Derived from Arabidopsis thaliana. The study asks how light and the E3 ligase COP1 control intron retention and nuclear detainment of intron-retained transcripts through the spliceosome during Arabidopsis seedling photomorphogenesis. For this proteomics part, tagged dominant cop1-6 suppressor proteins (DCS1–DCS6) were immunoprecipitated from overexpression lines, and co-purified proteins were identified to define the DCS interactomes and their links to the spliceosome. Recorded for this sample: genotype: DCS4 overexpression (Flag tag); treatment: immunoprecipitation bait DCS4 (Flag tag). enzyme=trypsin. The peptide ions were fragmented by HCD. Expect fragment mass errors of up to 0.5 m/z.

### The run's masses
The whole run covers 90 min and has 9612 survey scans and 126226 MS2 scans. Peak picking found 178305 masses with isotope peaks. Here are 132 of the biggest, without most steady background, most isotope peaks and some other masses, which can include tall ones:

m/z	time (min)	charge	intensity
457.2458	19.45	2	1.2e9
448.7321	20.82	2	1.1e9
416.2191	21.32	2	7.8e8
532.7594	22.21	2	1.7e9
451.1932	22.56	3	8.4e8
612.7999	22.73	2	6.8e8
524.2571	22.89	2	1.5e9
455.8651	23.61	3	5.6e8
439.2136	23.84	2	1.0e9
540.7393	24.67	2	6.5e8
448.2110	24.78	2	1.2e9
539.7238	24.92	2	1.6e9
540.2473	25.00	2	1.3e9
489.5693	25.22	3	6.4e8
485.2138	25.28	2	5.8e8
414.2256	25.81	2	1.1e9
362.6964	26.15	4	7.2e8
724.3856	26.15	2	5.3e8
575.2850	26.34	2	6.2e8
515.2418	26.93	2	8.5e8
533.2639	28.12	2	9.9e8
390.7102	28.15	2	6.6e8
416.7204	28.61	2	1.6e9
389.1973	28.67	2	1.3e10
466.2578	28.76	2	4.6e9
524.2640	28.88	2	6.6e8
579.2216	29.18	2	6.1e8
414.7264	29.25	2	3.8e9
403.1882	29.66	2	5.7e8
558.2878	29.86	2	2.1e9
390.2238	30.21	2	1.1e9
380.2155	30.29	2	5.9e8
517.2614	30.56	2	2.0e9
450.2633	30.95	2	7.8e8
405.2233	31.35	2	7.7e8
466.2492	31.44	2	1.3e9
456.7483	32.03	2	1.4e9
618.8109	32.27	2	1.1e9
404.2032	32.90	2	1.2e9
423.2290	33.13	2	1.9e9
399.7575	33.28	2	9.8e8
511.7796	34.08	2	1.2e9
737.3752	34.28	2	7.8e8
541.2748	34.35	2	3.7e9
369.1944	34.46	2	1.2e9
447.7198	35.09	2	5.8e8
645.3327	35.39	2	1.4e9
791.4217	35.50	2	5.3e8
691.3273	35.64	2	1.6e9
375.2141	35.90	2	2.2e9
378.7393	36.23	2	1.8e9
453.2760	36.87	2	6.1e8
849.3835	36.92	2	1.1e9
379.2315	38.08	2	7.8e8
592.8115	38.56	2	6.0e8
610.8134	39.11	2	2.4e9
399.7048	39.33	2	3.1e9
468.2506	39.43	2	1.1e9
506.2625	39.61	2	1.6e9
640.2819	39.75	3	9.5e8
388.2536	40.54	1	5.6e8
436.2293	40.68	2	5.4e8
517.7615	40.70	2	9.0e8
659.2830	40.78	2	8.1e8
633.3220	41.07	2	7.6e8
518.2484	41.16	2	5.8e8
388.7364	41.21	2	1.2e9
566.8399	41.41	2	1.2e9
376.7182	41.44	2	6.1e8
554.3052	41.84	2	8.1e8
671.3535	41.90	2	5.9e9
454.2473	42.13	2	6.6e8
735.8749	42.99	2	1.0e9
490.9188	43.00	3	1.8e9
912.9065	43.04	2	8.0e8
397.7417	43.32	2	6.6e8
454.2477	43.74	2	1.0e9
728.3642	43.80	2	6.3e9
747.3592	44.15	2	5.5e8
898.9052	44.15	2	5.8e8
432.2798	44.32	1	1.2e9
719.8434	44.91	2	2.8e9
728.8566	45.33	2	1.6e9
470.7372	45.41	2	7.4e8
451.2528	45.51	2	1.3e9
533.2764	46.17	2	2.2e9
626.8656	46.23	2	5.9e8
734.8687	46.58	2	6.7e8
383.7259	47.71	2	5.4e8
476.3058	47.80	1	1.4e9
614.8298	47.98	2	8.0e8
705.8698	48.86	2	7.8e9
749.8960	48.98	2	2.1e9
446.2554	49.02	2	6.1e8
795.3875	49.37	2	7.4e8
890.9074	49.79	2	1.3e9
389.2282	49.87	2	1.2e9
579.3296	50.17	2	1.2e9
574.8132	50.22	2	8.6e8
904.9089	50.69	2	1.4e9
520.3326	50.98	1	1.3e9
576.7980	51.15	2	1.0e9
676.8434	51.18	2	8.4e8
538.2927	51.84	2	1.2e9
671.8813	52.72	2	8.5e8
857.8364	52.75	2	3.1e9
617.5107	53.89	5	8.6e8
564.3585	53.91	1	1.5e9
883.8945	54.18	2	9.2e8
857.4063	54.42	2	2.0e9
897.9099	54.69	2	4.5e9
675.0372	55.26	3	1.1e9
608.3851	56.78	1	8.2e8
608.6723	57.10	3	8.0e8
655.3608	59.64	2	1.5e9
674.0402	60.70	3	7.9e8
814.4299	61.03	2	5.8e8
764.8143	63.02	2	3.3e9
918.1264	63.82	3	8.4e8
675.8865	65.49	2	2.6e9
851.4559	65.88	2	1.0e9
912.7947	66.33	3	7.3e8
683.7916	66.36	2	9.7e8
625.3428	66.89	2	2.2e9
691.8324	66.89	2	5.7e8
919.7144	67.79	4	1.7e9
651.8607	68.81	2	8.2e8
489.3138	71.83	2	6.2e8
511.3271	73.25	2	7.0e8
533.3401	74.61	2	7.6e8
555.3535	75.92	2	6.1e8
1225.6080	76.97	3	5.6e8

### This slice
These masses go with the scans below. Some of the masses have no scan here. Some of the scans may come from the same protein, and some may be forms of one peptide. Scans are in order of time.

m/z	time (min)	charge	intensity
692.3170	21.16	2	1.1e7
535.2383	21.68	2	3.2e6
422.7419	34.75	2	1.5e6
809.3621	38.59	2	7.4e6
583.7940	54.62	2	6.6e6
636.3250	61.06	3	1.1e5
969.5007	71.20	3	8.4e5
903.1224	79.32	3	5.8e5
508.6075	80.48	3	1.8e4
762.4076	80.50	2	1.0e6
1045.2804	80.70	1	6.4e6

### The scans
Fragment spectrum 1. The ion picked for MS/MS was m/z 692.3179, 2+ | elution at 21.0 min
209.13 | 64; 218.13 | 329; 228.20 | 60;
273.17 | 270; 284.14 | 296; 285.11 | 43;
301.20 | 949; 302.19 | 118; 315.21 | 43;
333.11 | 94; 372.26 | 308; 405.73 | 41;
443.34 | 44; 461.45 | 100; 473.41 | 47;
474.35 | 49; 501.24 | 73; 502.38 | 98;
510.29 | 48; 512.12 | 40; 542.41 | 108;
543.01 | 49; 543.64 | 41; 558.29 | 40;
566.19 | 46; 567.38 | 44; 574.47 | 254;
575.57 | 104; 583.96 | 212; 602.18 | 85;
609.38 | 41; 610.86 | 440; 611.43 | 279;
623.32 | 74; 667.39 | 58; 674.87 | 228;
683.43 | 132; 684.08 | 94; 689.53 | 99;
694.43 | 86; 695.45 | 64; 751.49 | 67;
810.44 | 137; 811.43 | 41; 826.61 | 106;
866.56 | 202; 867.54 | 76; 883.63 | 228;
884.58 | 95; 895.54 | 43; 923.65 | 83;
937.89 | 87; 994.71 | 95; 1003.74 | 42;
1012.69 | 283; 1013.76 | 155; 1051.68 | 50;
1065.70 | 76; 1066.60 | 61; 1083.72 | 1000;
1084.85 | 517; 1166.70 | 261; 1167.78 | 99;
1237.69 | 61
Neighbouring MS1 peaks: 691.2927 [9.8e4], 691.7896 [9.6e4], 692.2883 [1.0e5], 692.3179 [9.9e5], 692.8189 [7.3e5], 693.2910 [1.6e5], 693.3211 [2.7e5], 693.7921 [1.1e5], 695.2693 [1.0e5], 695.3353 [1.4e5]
Best hit: YHAEGHDLQDAK
How sure: high
Fragment annotation: {"y2": 218.13, "a2": 273.17, "b2": 301.20, "b3": 372.26, "y4-H2O": 443.34, "y4": 461.45, "a4": 473.41, "b4": 501.24, "y10(2+)": 542.41, "b5": 558.29, "y5": 574.47, "y5 isotope": 575.57, "b10(2+)": 583.96, "y11-H2O(2+)": 602.18, "y11(2+)": 610.86, "a6": 667.39, "prec-H2O(2+)": 683.43, "y6": 689.53, "b6": 695.45, "b7": 810.44, "b7 isotope": 811.43, "y7": 826.61, "y8-NH3": 866.56, "y8-NH3 isotope": 867.54, "y8": 883.63, "y8 isotope": 884.58, "a8": 895.54, "b8": 923.65, "y9-H2O": 994.71, "y9": 1012.69, "y9 isotope": 1013.76, "b9": 1051.68, "y10-H2O": 1065.70, "y10": 1083.72, "y10 isotope": 1084.85, "b10": 1166.70, "b10 isotope": 1167.78, "b11": 1237.69}

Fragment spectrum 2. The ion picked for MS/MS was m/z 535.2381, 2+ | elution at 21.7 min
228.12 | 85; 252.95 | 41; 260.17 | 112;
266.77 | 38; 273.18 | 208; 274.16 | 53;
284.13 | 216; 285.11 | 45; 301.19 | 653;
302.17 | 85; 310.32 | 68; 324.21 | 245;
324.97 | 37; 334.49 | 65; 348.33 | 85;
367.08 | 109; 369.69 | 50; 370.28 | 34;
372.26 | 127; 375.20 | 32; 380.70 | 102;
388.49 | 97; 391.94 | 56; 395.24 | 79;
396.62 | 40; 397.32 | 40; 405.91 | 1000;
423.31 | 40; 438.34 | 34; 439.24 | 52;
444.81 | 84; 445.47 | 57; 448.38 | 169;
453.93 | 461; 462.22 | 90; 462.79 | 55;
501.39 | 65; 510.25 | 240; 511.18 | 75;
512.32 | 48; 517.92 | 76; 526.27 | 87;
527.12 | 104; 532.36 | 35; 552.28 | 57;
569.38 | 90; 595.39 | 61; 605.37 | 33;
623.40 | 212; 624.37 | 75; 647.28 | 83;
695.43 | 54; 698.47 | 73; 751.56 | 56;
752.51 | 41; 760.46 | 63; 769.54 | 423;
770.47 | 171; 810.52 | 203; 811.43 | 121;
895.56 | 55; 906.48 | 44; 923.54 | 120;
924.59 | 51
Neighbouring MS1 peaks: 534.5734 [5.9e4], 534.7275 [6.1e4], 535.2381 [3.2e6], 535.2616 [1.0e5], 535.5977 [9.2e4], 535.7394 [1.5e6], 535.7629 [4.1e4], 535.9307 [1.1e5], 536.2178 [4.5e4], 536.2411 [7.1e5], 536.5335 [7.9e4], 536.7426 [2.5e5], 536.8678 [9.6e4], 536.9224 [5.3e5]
Against scan 1, the neutral mass is about 314.16 Da lighter. The peaks in common include scan 1's b2, b3, b4, b6, b7 and b8. Shifted by that mass: scan 1's y5 to 260.17 (y2 here), y6 to 375.20 (y3 here), y8 to 569.38 (y5 here), y9 to 698.47 (y6 here), y10 to 769.54 (y7 here).
Best hit: YHAEGHDLQ
How sure: high
Fragment annotation: {"y2": 260.17, "a2": 273.18, "b2": 301.19, "b6(2+)": 348.33, "b3": 372.26, "y3": 375.20, "b7(2+)": 405.91, "y8-H2O(2+)": 444.81, "y8(2+)": 453.93, "b4": 501.39, "prec-H2O(2+)": 526.27, "y5-NH3": 552.28, "y5": 569.38, "b6": 695.43, "y6": 698.47, "y7": 769.54, "y7 isotope": 770.47, "b7": 810.52, "b7 isotope": 811.43, "y8": 906.48, "b8": 923.54, "b8 isotope": 924.59}

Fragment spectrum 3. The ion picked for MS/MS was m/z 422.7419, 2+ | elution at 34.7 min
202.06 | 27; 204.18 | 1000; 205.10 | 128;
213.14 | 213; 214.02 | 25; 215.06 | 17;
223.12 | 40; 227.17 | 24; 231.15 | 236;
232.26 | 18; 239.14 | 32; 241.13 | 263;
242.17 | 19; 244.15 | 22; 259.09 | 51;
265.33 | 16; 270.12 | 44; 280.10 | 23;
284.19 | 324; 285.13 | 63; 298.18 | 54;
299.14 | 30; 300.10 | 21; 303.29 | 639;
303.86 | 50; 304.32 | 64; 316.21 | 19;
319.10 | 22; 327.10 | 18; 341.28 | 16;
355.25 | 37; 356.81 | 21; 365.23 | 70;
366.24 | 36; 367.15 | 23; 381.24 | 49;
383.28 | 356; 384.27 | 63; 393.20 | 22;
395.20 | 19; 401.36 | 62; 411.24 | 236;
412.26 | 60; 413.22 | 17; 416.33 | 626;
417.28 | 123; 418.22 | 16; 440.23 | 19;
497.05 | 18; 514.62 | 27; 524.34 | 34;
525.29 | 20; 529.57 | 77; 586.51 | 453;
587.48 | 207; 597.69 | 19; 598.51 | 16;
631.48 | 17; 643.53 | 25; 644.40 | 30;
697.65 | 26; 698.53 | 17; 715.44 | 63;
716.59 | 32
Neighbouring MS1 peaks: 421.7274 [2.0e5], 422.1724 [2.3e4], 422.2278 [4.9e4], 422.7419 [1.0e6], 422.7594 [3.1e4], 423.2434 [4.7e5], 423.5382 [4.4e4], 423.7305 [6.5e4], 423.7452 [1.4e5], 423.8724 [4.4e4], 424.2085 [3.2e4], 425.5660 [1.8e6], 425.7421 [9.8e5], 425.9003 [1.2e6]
Best hit: EEGLLVGK
How sure: high
Fragment annotation: {"y2": 204.18, "a2": 231.15, "b2-H2O": 241.13, "b2": 259.09, "b3-H2O": 298.18, "y3": 303.29, "b4-H2O": 411.24, "b4-H2O isotope": 412.26, "y4": 416.33, "y4 isotope": 417.28, "b5-H2O": 524.34, "y6": 586.51, "y6 isotope": 587.48, "y7": 715.44, "y7 isotope": 716.59}

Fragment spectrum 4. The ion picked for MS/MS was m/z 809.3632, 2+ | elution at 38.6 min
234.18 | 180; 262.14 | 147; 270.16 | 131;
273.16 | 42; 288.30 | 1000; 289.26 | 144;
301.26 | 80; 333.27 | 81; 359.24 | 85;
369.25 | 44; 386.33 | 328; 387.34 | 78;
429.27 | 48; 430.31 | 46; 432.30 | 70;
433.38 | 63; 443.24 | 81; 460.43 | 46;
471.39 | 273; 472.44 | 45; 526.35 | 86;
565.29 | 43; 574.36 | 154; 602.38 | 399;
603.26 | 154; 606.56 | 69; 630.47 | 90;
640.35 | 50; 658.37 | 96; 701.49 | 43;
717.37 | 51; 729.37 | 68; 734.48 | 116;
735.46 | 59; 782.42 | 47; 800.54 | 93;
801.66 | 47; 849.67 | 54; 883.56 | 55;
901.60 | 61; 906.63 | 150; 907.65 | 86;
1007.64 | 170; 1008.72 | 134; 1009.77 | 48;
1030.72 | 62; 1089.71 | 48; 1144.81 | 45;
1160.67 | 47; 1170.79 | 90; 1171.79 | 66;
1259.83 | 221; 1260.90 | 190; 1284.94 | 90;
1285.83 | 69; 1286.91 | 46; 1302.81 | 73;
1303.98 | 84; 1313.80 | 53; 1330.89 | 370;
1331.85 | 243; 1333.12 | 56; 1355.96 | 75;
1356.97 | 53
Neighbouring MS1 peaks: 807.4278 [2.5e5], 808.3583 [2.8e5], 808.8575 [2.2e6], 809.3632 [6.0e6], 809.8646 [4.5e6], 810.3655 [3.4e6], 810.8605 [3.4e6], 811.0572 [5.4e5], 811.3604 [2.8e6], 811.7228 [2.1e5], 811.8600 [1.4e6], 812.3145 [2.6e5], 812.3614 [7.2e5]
Best hit: AVYHMPTTENDAPTA
How sure: high
Fragment annotation: {"y3": 288.30, "y4": 359.24, "b4": 471.39, "b4 isotope": 472.44, "a5": 574.36, "b5": 602.38, "b5 isotope": 603.26, "b11(2+)": 630.47, "y7": 717.37, "b7-H2O": 782.42, "b8-H2O": 883.56, "b9": 1030.72, "b11": 1259.83, "b11 isotope": 1260.90, "a12": 1302.81, "b12-NH3": 1313.80, "b12": 1330.89, "b12 isotope": 1331.85}

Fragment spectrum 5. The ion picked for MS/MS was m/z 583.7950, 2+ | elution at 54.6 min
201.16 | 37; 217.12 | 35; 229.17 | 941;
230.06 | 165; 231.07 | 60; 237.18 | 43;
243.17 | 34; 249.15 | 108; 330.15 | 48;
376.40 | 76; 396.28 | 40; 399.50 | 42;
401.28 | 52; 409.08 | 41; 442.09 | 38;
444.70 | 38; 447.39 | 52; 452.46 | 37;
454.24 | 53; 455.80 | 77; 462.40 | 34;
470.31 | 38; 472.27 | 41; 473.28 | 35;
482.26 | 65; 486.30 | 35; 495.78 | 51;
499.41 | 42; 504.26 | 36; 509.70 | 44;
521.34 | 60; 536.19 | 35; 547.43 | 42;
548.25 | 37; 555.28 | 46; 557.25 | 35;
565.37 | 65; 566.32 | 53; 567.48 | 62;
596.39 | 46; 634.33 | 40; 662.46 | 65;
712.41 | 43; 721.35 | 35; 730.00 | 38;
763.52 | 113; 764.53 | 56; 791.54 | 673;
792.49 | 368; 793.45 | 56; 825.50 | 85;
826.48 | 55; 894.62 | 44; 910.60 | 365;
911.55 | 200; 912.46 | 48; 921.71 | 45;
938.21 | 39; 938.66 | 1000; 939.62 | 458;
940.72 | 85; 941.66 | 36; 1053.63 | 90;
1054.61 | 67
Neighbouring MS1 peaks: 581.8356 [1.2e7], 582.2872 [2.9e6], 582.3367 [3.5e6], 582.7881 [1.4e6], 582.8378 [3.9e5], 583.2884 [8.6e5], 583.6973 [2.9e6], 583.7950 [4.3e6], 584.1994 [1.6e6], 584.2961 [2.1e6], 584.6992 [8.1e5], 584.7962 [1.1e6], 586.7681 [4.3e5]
Best hit: INDRYEFPL
How sure: high
Fragment annotation: {"y2": 229.17, "y3": 376.40, "b4": 499.41, "b5": 662.46, "a6": 763.52, "b6": 791.54, "b6 isotope": 792.49, "a7": 910.60, "b7": 938.66, "y7": 939.62, "y7 isotope": 940.72, "y8": 1053.63, "y8 isotope": 1054.61}

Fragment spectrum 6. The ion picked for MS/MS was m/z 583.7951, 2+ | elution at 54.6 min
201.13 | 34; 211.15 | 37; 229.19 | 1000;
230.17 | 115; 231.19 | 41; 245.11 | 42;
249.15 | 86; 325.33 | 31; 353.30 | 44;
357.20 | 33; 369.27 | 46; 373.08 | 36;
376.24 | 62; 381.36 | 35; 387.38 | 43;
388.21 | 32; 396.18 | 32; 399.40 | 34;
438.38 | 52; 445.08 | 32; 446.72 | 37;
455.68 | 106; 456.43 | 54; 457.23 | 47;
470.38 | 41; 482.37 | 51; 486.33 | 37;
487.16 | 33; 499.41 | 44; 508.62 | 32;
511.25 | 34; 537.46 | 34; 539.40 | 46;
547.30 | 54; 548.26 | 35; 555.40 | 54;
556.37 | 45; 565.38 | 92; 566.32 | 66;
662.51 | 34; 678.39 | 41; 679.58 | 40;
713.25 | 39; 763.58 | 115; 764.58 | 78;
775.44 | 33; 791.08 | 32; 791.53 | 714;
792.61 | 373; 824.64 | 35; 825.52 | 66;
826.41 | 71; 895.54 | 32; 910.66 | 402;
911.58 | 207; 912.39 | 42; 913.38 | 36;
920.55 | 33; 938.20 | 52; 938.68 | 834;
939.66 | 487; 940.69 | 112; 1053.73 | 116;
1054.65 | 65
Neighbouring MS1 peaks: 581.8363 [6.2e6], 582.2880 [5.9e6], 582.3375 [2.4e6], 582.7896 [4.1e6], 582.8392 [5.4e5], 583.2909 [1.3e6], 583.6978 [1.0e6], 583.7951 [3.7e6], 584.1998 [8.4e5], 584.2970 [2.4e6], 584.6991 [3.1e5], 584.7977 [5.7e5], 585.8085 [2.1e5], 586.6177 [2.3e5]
Same precursor as scan 5 and at about the same time. Shared peaks include that scan's b4, b5, b6, b7, y2, y3 and y8.
Best hit: INDRYEFPL
How sure: high
Fragment annotation: {"y2": 229.19, "b3-H2O": 325.33, "y3": 376.24, "b4-NH3": 482.37, "b4": 499.41, "b5": 662.51, "a6": 763.58, "b6": 791.53, "b6 isotope": 792.61, "y6": 824.64, "b7-H2O": 920.55, "b7": 938.68, "y8": 1053.73, "y8 isotope": 1054.65}

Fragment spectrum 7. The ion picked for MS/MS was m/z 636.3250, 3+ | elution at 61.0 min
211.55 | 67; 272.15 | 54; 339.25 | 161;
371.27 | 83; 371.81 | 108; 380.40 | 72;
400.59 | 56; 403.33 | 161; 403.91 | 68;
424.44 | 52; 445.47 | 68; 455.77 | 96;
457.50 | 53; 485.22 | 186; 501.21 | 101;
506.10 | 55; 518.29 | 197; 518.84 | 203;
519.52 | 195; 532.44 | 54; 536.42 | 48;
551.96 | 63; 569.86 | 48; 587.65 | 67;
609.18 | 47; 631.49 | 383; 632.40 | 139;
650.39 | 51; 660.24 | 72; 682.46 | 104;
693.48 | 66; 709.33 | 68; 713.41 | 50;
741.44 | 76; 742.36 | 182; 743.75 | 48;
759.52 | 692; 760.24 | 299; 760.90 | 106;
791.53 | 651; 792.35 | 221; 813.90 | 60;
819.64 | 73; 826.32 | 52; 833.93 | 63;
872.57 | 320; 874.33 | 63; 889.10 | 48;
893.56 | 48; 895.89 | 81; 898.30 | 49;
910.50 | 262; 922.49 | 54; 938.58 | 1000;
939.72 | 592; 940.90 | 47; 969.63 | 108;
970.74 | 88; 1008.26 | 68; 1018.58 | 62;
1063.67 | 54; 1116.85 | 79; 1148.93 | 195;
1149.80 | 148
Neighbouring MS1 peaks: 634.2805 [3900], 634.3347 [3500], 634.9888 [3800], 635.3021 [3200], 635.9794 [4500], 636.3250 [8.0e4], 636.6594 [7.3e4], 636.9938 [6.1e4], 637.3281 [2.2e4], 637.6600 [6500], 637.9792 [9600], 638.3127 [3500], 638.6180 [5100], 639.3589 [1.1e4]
Compared with scan 6, the neutral mass is about 740.38 Da heavier. Shared peaks include that scan's b6 and b7. Moved by the same mass: that scan's y2 to 969.63 (y8 here), y3 to 1116.85 (y9 here).
Best hit: INDRYEFPLQLDLDR
How sure: high
Fragment annotation: {"y2-H2O": 272.15, "y6(2+)": 380.40, "y3": 403.33, "y8(2+)": 485.22, "y4 or b8(2+)": 518.29, "y5": 631.49, "y5 isotope": 632.40, "y6-H2O": 741.44, "y6": 759.52, "b6": 791.53, "b6 isotope": 792.35, "y7": 872.57, "b7": 938.58, "b7 isotope": 939.72, "y8": 969.63, "b8-NH3": 1018.58, "y9": 1116.85}

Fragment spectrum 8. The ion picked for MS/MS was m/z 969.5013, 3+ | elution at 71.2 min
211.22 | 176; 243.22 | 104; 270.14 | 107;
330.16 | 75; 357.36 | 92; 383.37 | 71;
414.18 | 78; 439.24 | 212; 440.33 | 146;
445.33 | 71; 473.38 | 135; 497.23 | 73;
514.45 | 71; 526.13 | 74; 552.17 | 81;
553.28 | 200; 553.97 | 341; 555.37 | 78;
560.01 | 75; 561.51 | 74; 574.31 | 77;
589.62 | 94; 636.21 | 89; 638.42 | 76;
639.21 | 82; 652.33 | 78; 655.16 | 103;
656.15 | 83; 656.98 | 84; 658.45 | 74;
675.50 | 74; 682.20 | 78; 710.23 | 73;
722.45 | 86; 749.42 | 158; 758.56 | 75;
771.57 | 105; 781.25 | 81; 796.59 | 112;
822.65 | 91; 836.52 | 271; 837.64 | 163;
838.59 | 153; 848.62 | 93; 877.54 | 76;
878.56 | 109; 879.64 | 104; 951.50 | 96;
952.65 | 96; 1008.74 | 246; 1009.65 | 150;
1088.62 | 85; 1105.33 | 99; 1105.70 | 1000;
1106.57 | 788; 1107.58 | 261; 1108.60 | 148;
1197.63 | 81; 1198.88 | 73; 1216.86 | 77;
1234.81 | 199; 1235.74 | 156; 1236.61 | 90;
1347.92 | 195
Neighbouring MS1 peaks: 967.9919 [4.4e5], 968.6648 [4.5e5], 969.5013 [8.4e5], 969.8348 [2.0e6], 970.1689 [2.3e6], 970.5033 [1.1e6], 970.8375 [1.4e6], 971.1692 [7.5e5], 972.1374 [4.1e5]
Best hit: AKPLLDPLFSNVTYLEPGDSFELNAR
How sure: fairly high
Fragment annotation: {"y4": 473.38, "b6": 638.42, "y6": 749.42, "b14-H2O(2+)": 771.57, "y7": 836.52, "y7 isotope": 837.64, "b8": 848.62, "y8": 951.50, "y9": 1008.74, "y9 isotope": 1009.65, "y10-NH3": 1088.62, "y10": 1105.70, "y10 isotope": 1106.57, "y11": 1234.81, "y11 isotope": 1235.74, "y12": 1347.92}

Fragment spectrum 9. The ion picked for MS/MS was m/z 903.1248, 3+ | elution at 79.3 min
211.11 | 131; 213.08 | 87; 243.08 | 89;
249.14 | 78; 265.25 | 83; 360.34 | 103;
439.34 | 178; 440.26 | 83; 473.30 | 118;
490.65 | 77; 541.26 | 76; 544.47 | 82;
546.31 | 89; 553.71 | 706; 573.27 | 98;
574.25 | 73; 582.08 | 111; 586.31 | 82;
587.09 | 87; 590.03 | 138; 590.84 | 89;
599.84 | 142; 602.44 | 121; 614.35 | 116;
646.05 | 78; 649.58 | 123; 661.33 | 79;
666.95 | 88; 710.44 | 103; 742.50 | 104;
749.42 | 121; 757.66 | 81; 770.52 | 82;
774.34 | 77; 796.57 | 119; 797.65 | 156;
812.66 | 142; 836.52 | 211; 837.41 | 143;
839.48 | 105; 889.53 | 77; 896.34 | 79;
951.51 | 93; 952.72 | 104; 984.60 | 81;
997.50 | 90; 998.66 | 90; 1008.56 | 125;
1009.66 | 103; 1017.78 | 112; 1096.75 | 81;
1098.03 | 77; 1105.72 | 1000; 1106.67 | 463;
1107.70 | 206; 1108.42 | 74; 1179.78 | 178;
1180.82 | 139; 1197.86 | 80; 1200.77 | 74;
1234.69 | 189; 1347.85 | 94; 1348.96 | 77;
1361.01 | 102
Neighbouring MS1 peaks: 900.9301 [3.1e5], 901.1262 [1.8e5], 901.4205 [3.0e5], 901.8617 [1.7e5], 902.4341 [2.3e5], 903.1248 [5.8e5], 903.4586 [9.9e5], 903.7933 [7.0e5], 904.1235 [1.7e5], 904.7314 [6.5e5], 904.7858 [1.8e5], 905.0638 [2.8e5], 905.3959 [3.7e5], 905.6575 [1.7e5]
Relative to scan 8, the neutral mass is about 199.13 Da lighter. Shared peaks include scan 8's y4, y6, y7, y8, y9, y10, y11 and y12. Shifted by that mass: scan 8's b6 to 439.34 (b4 here), b8 to 649.58 (b6 here).
Best hit: PLLDPLFSNVTYLEPGDSFELNAR
How sure: high
Fragment annotation: {"y3": 360.34, "b4": 439.34, "y4": 473.30, "y10(2+)": 553.71, "y5": 602.44, "b6": 649.58, "y6": 749.42, "b7": 796.57, "y14-H2O(2+)": 797.65, "y7": 836.52, "y7 isotope": 837.41, "y8": 951.51, "b9": 997.50, "y9": 1008.56, "b10": 1096.75, "y10": 1105.72, "y10 isotope": 1106.67, "b11-H2O": 1179.78, "b11-H2O isotope": 1180.82, "b11": 1197.86, "y11": 1234.69, "y12": 1347.85, "y12 isotope": 1348.96}

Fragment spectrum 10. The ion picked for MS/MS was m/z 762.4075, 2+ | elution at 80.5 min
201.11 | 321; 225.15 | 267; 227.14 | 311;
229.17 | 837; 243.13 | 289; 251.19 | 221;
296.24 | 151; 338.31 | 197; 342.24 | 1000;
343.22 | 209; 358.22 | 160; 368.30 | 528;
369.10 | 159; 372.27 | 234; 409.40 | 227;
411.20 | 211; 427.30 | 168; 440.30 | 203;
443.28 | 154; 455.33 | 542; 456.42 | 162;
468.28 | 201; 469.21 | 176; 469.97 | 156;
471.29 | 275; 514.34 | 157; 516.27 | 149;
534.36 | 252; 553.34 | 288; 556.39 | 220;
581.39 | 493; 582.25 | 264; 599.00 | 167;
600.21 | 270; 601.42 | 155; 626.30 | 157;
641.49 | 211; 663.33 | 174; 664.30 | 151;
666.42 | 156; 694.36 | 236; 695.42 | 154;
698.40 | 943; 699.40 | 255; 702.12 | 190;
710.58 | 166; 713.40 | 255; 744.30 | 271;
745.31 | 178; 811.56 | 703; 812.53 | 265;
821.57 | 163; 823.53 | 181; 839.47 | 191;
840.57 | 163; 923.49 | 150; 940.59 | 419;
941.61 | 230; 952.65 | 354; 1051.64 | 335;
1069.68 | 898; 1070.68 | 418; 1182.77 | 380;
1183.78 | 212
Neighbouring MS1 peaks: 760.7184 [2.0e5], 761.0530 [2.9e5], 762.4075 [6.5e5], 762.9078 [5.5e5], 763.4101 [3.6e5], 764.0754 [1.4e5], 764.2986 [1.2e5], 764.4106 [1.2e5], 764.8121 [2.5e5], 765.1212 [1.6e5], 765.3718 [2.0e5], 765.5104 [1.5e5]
Best hit: LDLLEEIGWSHLV
How sure: high
Fragment annotation: {"a2": 201.11, "b2": 229.17, "b3": 342.24, "y3": 368.30, "a4": 427.30, "y4 or b4": 455.33, "a5": 556.39, "y5": 641.49, "y6": 698.40, "y6 isotope": 699.40, "b6": 713.40, "y7": 811.56, "y7 isotope": 812.53, "y8": 940.59, "y8 isotope": 941.61, "b9-H2O": 1051.64, "y9": 1069.68, "y9 isotope": 1070.68, "y10": 1182.77, "y10 isotope": 1183.78}

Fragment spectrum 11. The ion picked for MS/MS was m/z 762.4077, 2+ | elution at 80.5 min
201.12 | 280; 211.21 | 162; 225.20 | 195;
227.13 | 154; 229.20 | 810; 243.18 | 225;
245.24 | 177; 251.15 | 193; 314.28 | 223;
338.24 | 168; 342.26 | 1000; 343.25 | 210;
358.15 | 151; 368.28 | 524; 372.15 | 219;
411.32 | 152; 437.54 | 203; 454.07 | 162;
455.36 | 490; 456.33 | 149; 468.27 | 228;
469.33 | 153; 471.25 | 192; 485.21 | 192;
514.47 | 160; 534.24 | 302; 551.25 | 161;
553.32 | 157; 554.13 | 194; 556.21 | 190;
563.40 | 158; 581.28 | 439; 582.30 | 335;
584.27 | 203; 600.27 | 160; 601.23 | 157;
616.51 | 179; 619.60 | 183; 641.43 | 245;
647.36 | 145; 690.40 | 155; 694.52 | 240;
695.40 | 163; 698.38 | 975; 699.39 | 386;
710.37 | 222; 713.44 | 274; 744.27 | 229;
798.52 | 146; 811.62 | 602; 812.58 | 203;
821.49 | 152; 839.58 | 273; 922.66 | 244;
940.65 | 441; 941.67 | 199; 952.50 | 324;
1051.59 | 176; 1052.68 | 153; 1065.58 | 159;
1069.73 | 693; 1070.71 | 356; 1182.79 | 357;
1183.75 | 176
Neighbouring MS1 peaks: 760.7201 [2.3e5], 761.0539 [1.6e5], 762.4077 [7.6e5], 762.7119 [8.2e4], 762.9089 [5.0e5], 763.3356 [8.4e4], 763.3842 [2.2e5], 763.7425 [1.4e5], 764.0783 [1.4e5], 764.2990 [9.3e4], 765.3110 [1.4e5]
The same precursor as scan 10 and at about the same time. Shared peaks include that scan's b3, b6, y3, y5, y6, y7, y8 and y10.
Best hit: LDLLEEIGWSHLV
How sure: high
Fragment annotation: {"a2": 201.12, "b2-H2O": 211.21, "b2": 229.20, "a3": 314.28, "b3": 342.26, "y3": 368.28, "y4 or b4": 455.36, "b5": 584.27, "y5": 641.43, "y6": 698.38, "y6 isotope": 699.39, "b6": 713.44, "a7": 798.52, "y7": 811.62, "y7 isotope": 812.58, "y8": 940.65, "y8 isotope": 941.67, "b9-H2O or y9-H2O": 1051.59, "y9 or b9": 1069.73, "y10": 1182.79, "y10 isotope": 1183.75}

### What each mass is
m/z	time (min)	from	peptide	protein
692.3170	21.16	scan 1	YHAEGHDLQDAK	UBP13
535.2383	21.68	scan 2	YHAEGHDLQ	UBP13
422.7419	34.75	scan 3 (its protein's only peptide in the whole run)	EEGLLVGK	FTCD-L (rests on one peptide)
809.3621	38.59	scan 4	AVYHMPTTENDAPTA	UBP13 (or a close relative)
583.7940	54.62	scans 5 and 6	INDRYEFPL	UBP13 (or a close relative)
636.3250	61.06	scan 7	INDRYEFPLQLDLDR	UBP13
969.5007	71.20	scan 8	AKPLLDPLFSNVTYLEPGDSFELNAR	T3M22.5
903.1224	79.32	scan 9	PLLDPLFSNVTYLEPGDSFELNAR	T3M22.5
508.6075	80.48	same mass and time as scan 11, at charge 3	LDLLEEIGWSHLV	TPP2
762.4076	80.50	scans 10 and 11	LDLLEEIGWSHLV	TPP2
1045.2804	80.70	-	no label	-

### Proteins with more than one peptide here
- Scans 1, 2, 4, 5, 6 and 7: 5 peptides of Ubiquitin C-terminal hydrolase 13 (UBP13, Q84WU2). These scans cover residues 225-239, 364-375 and 406-420 of its 1115 residues. 2 of the peptides could also come from a close relative.
- Scans 8 and 9: 2 peptides of Metallo-hydrolase/oxidoreductase superfamily protein (T3M22.5, Q9C535). These scans cover residues 176-201 of its 350 residues.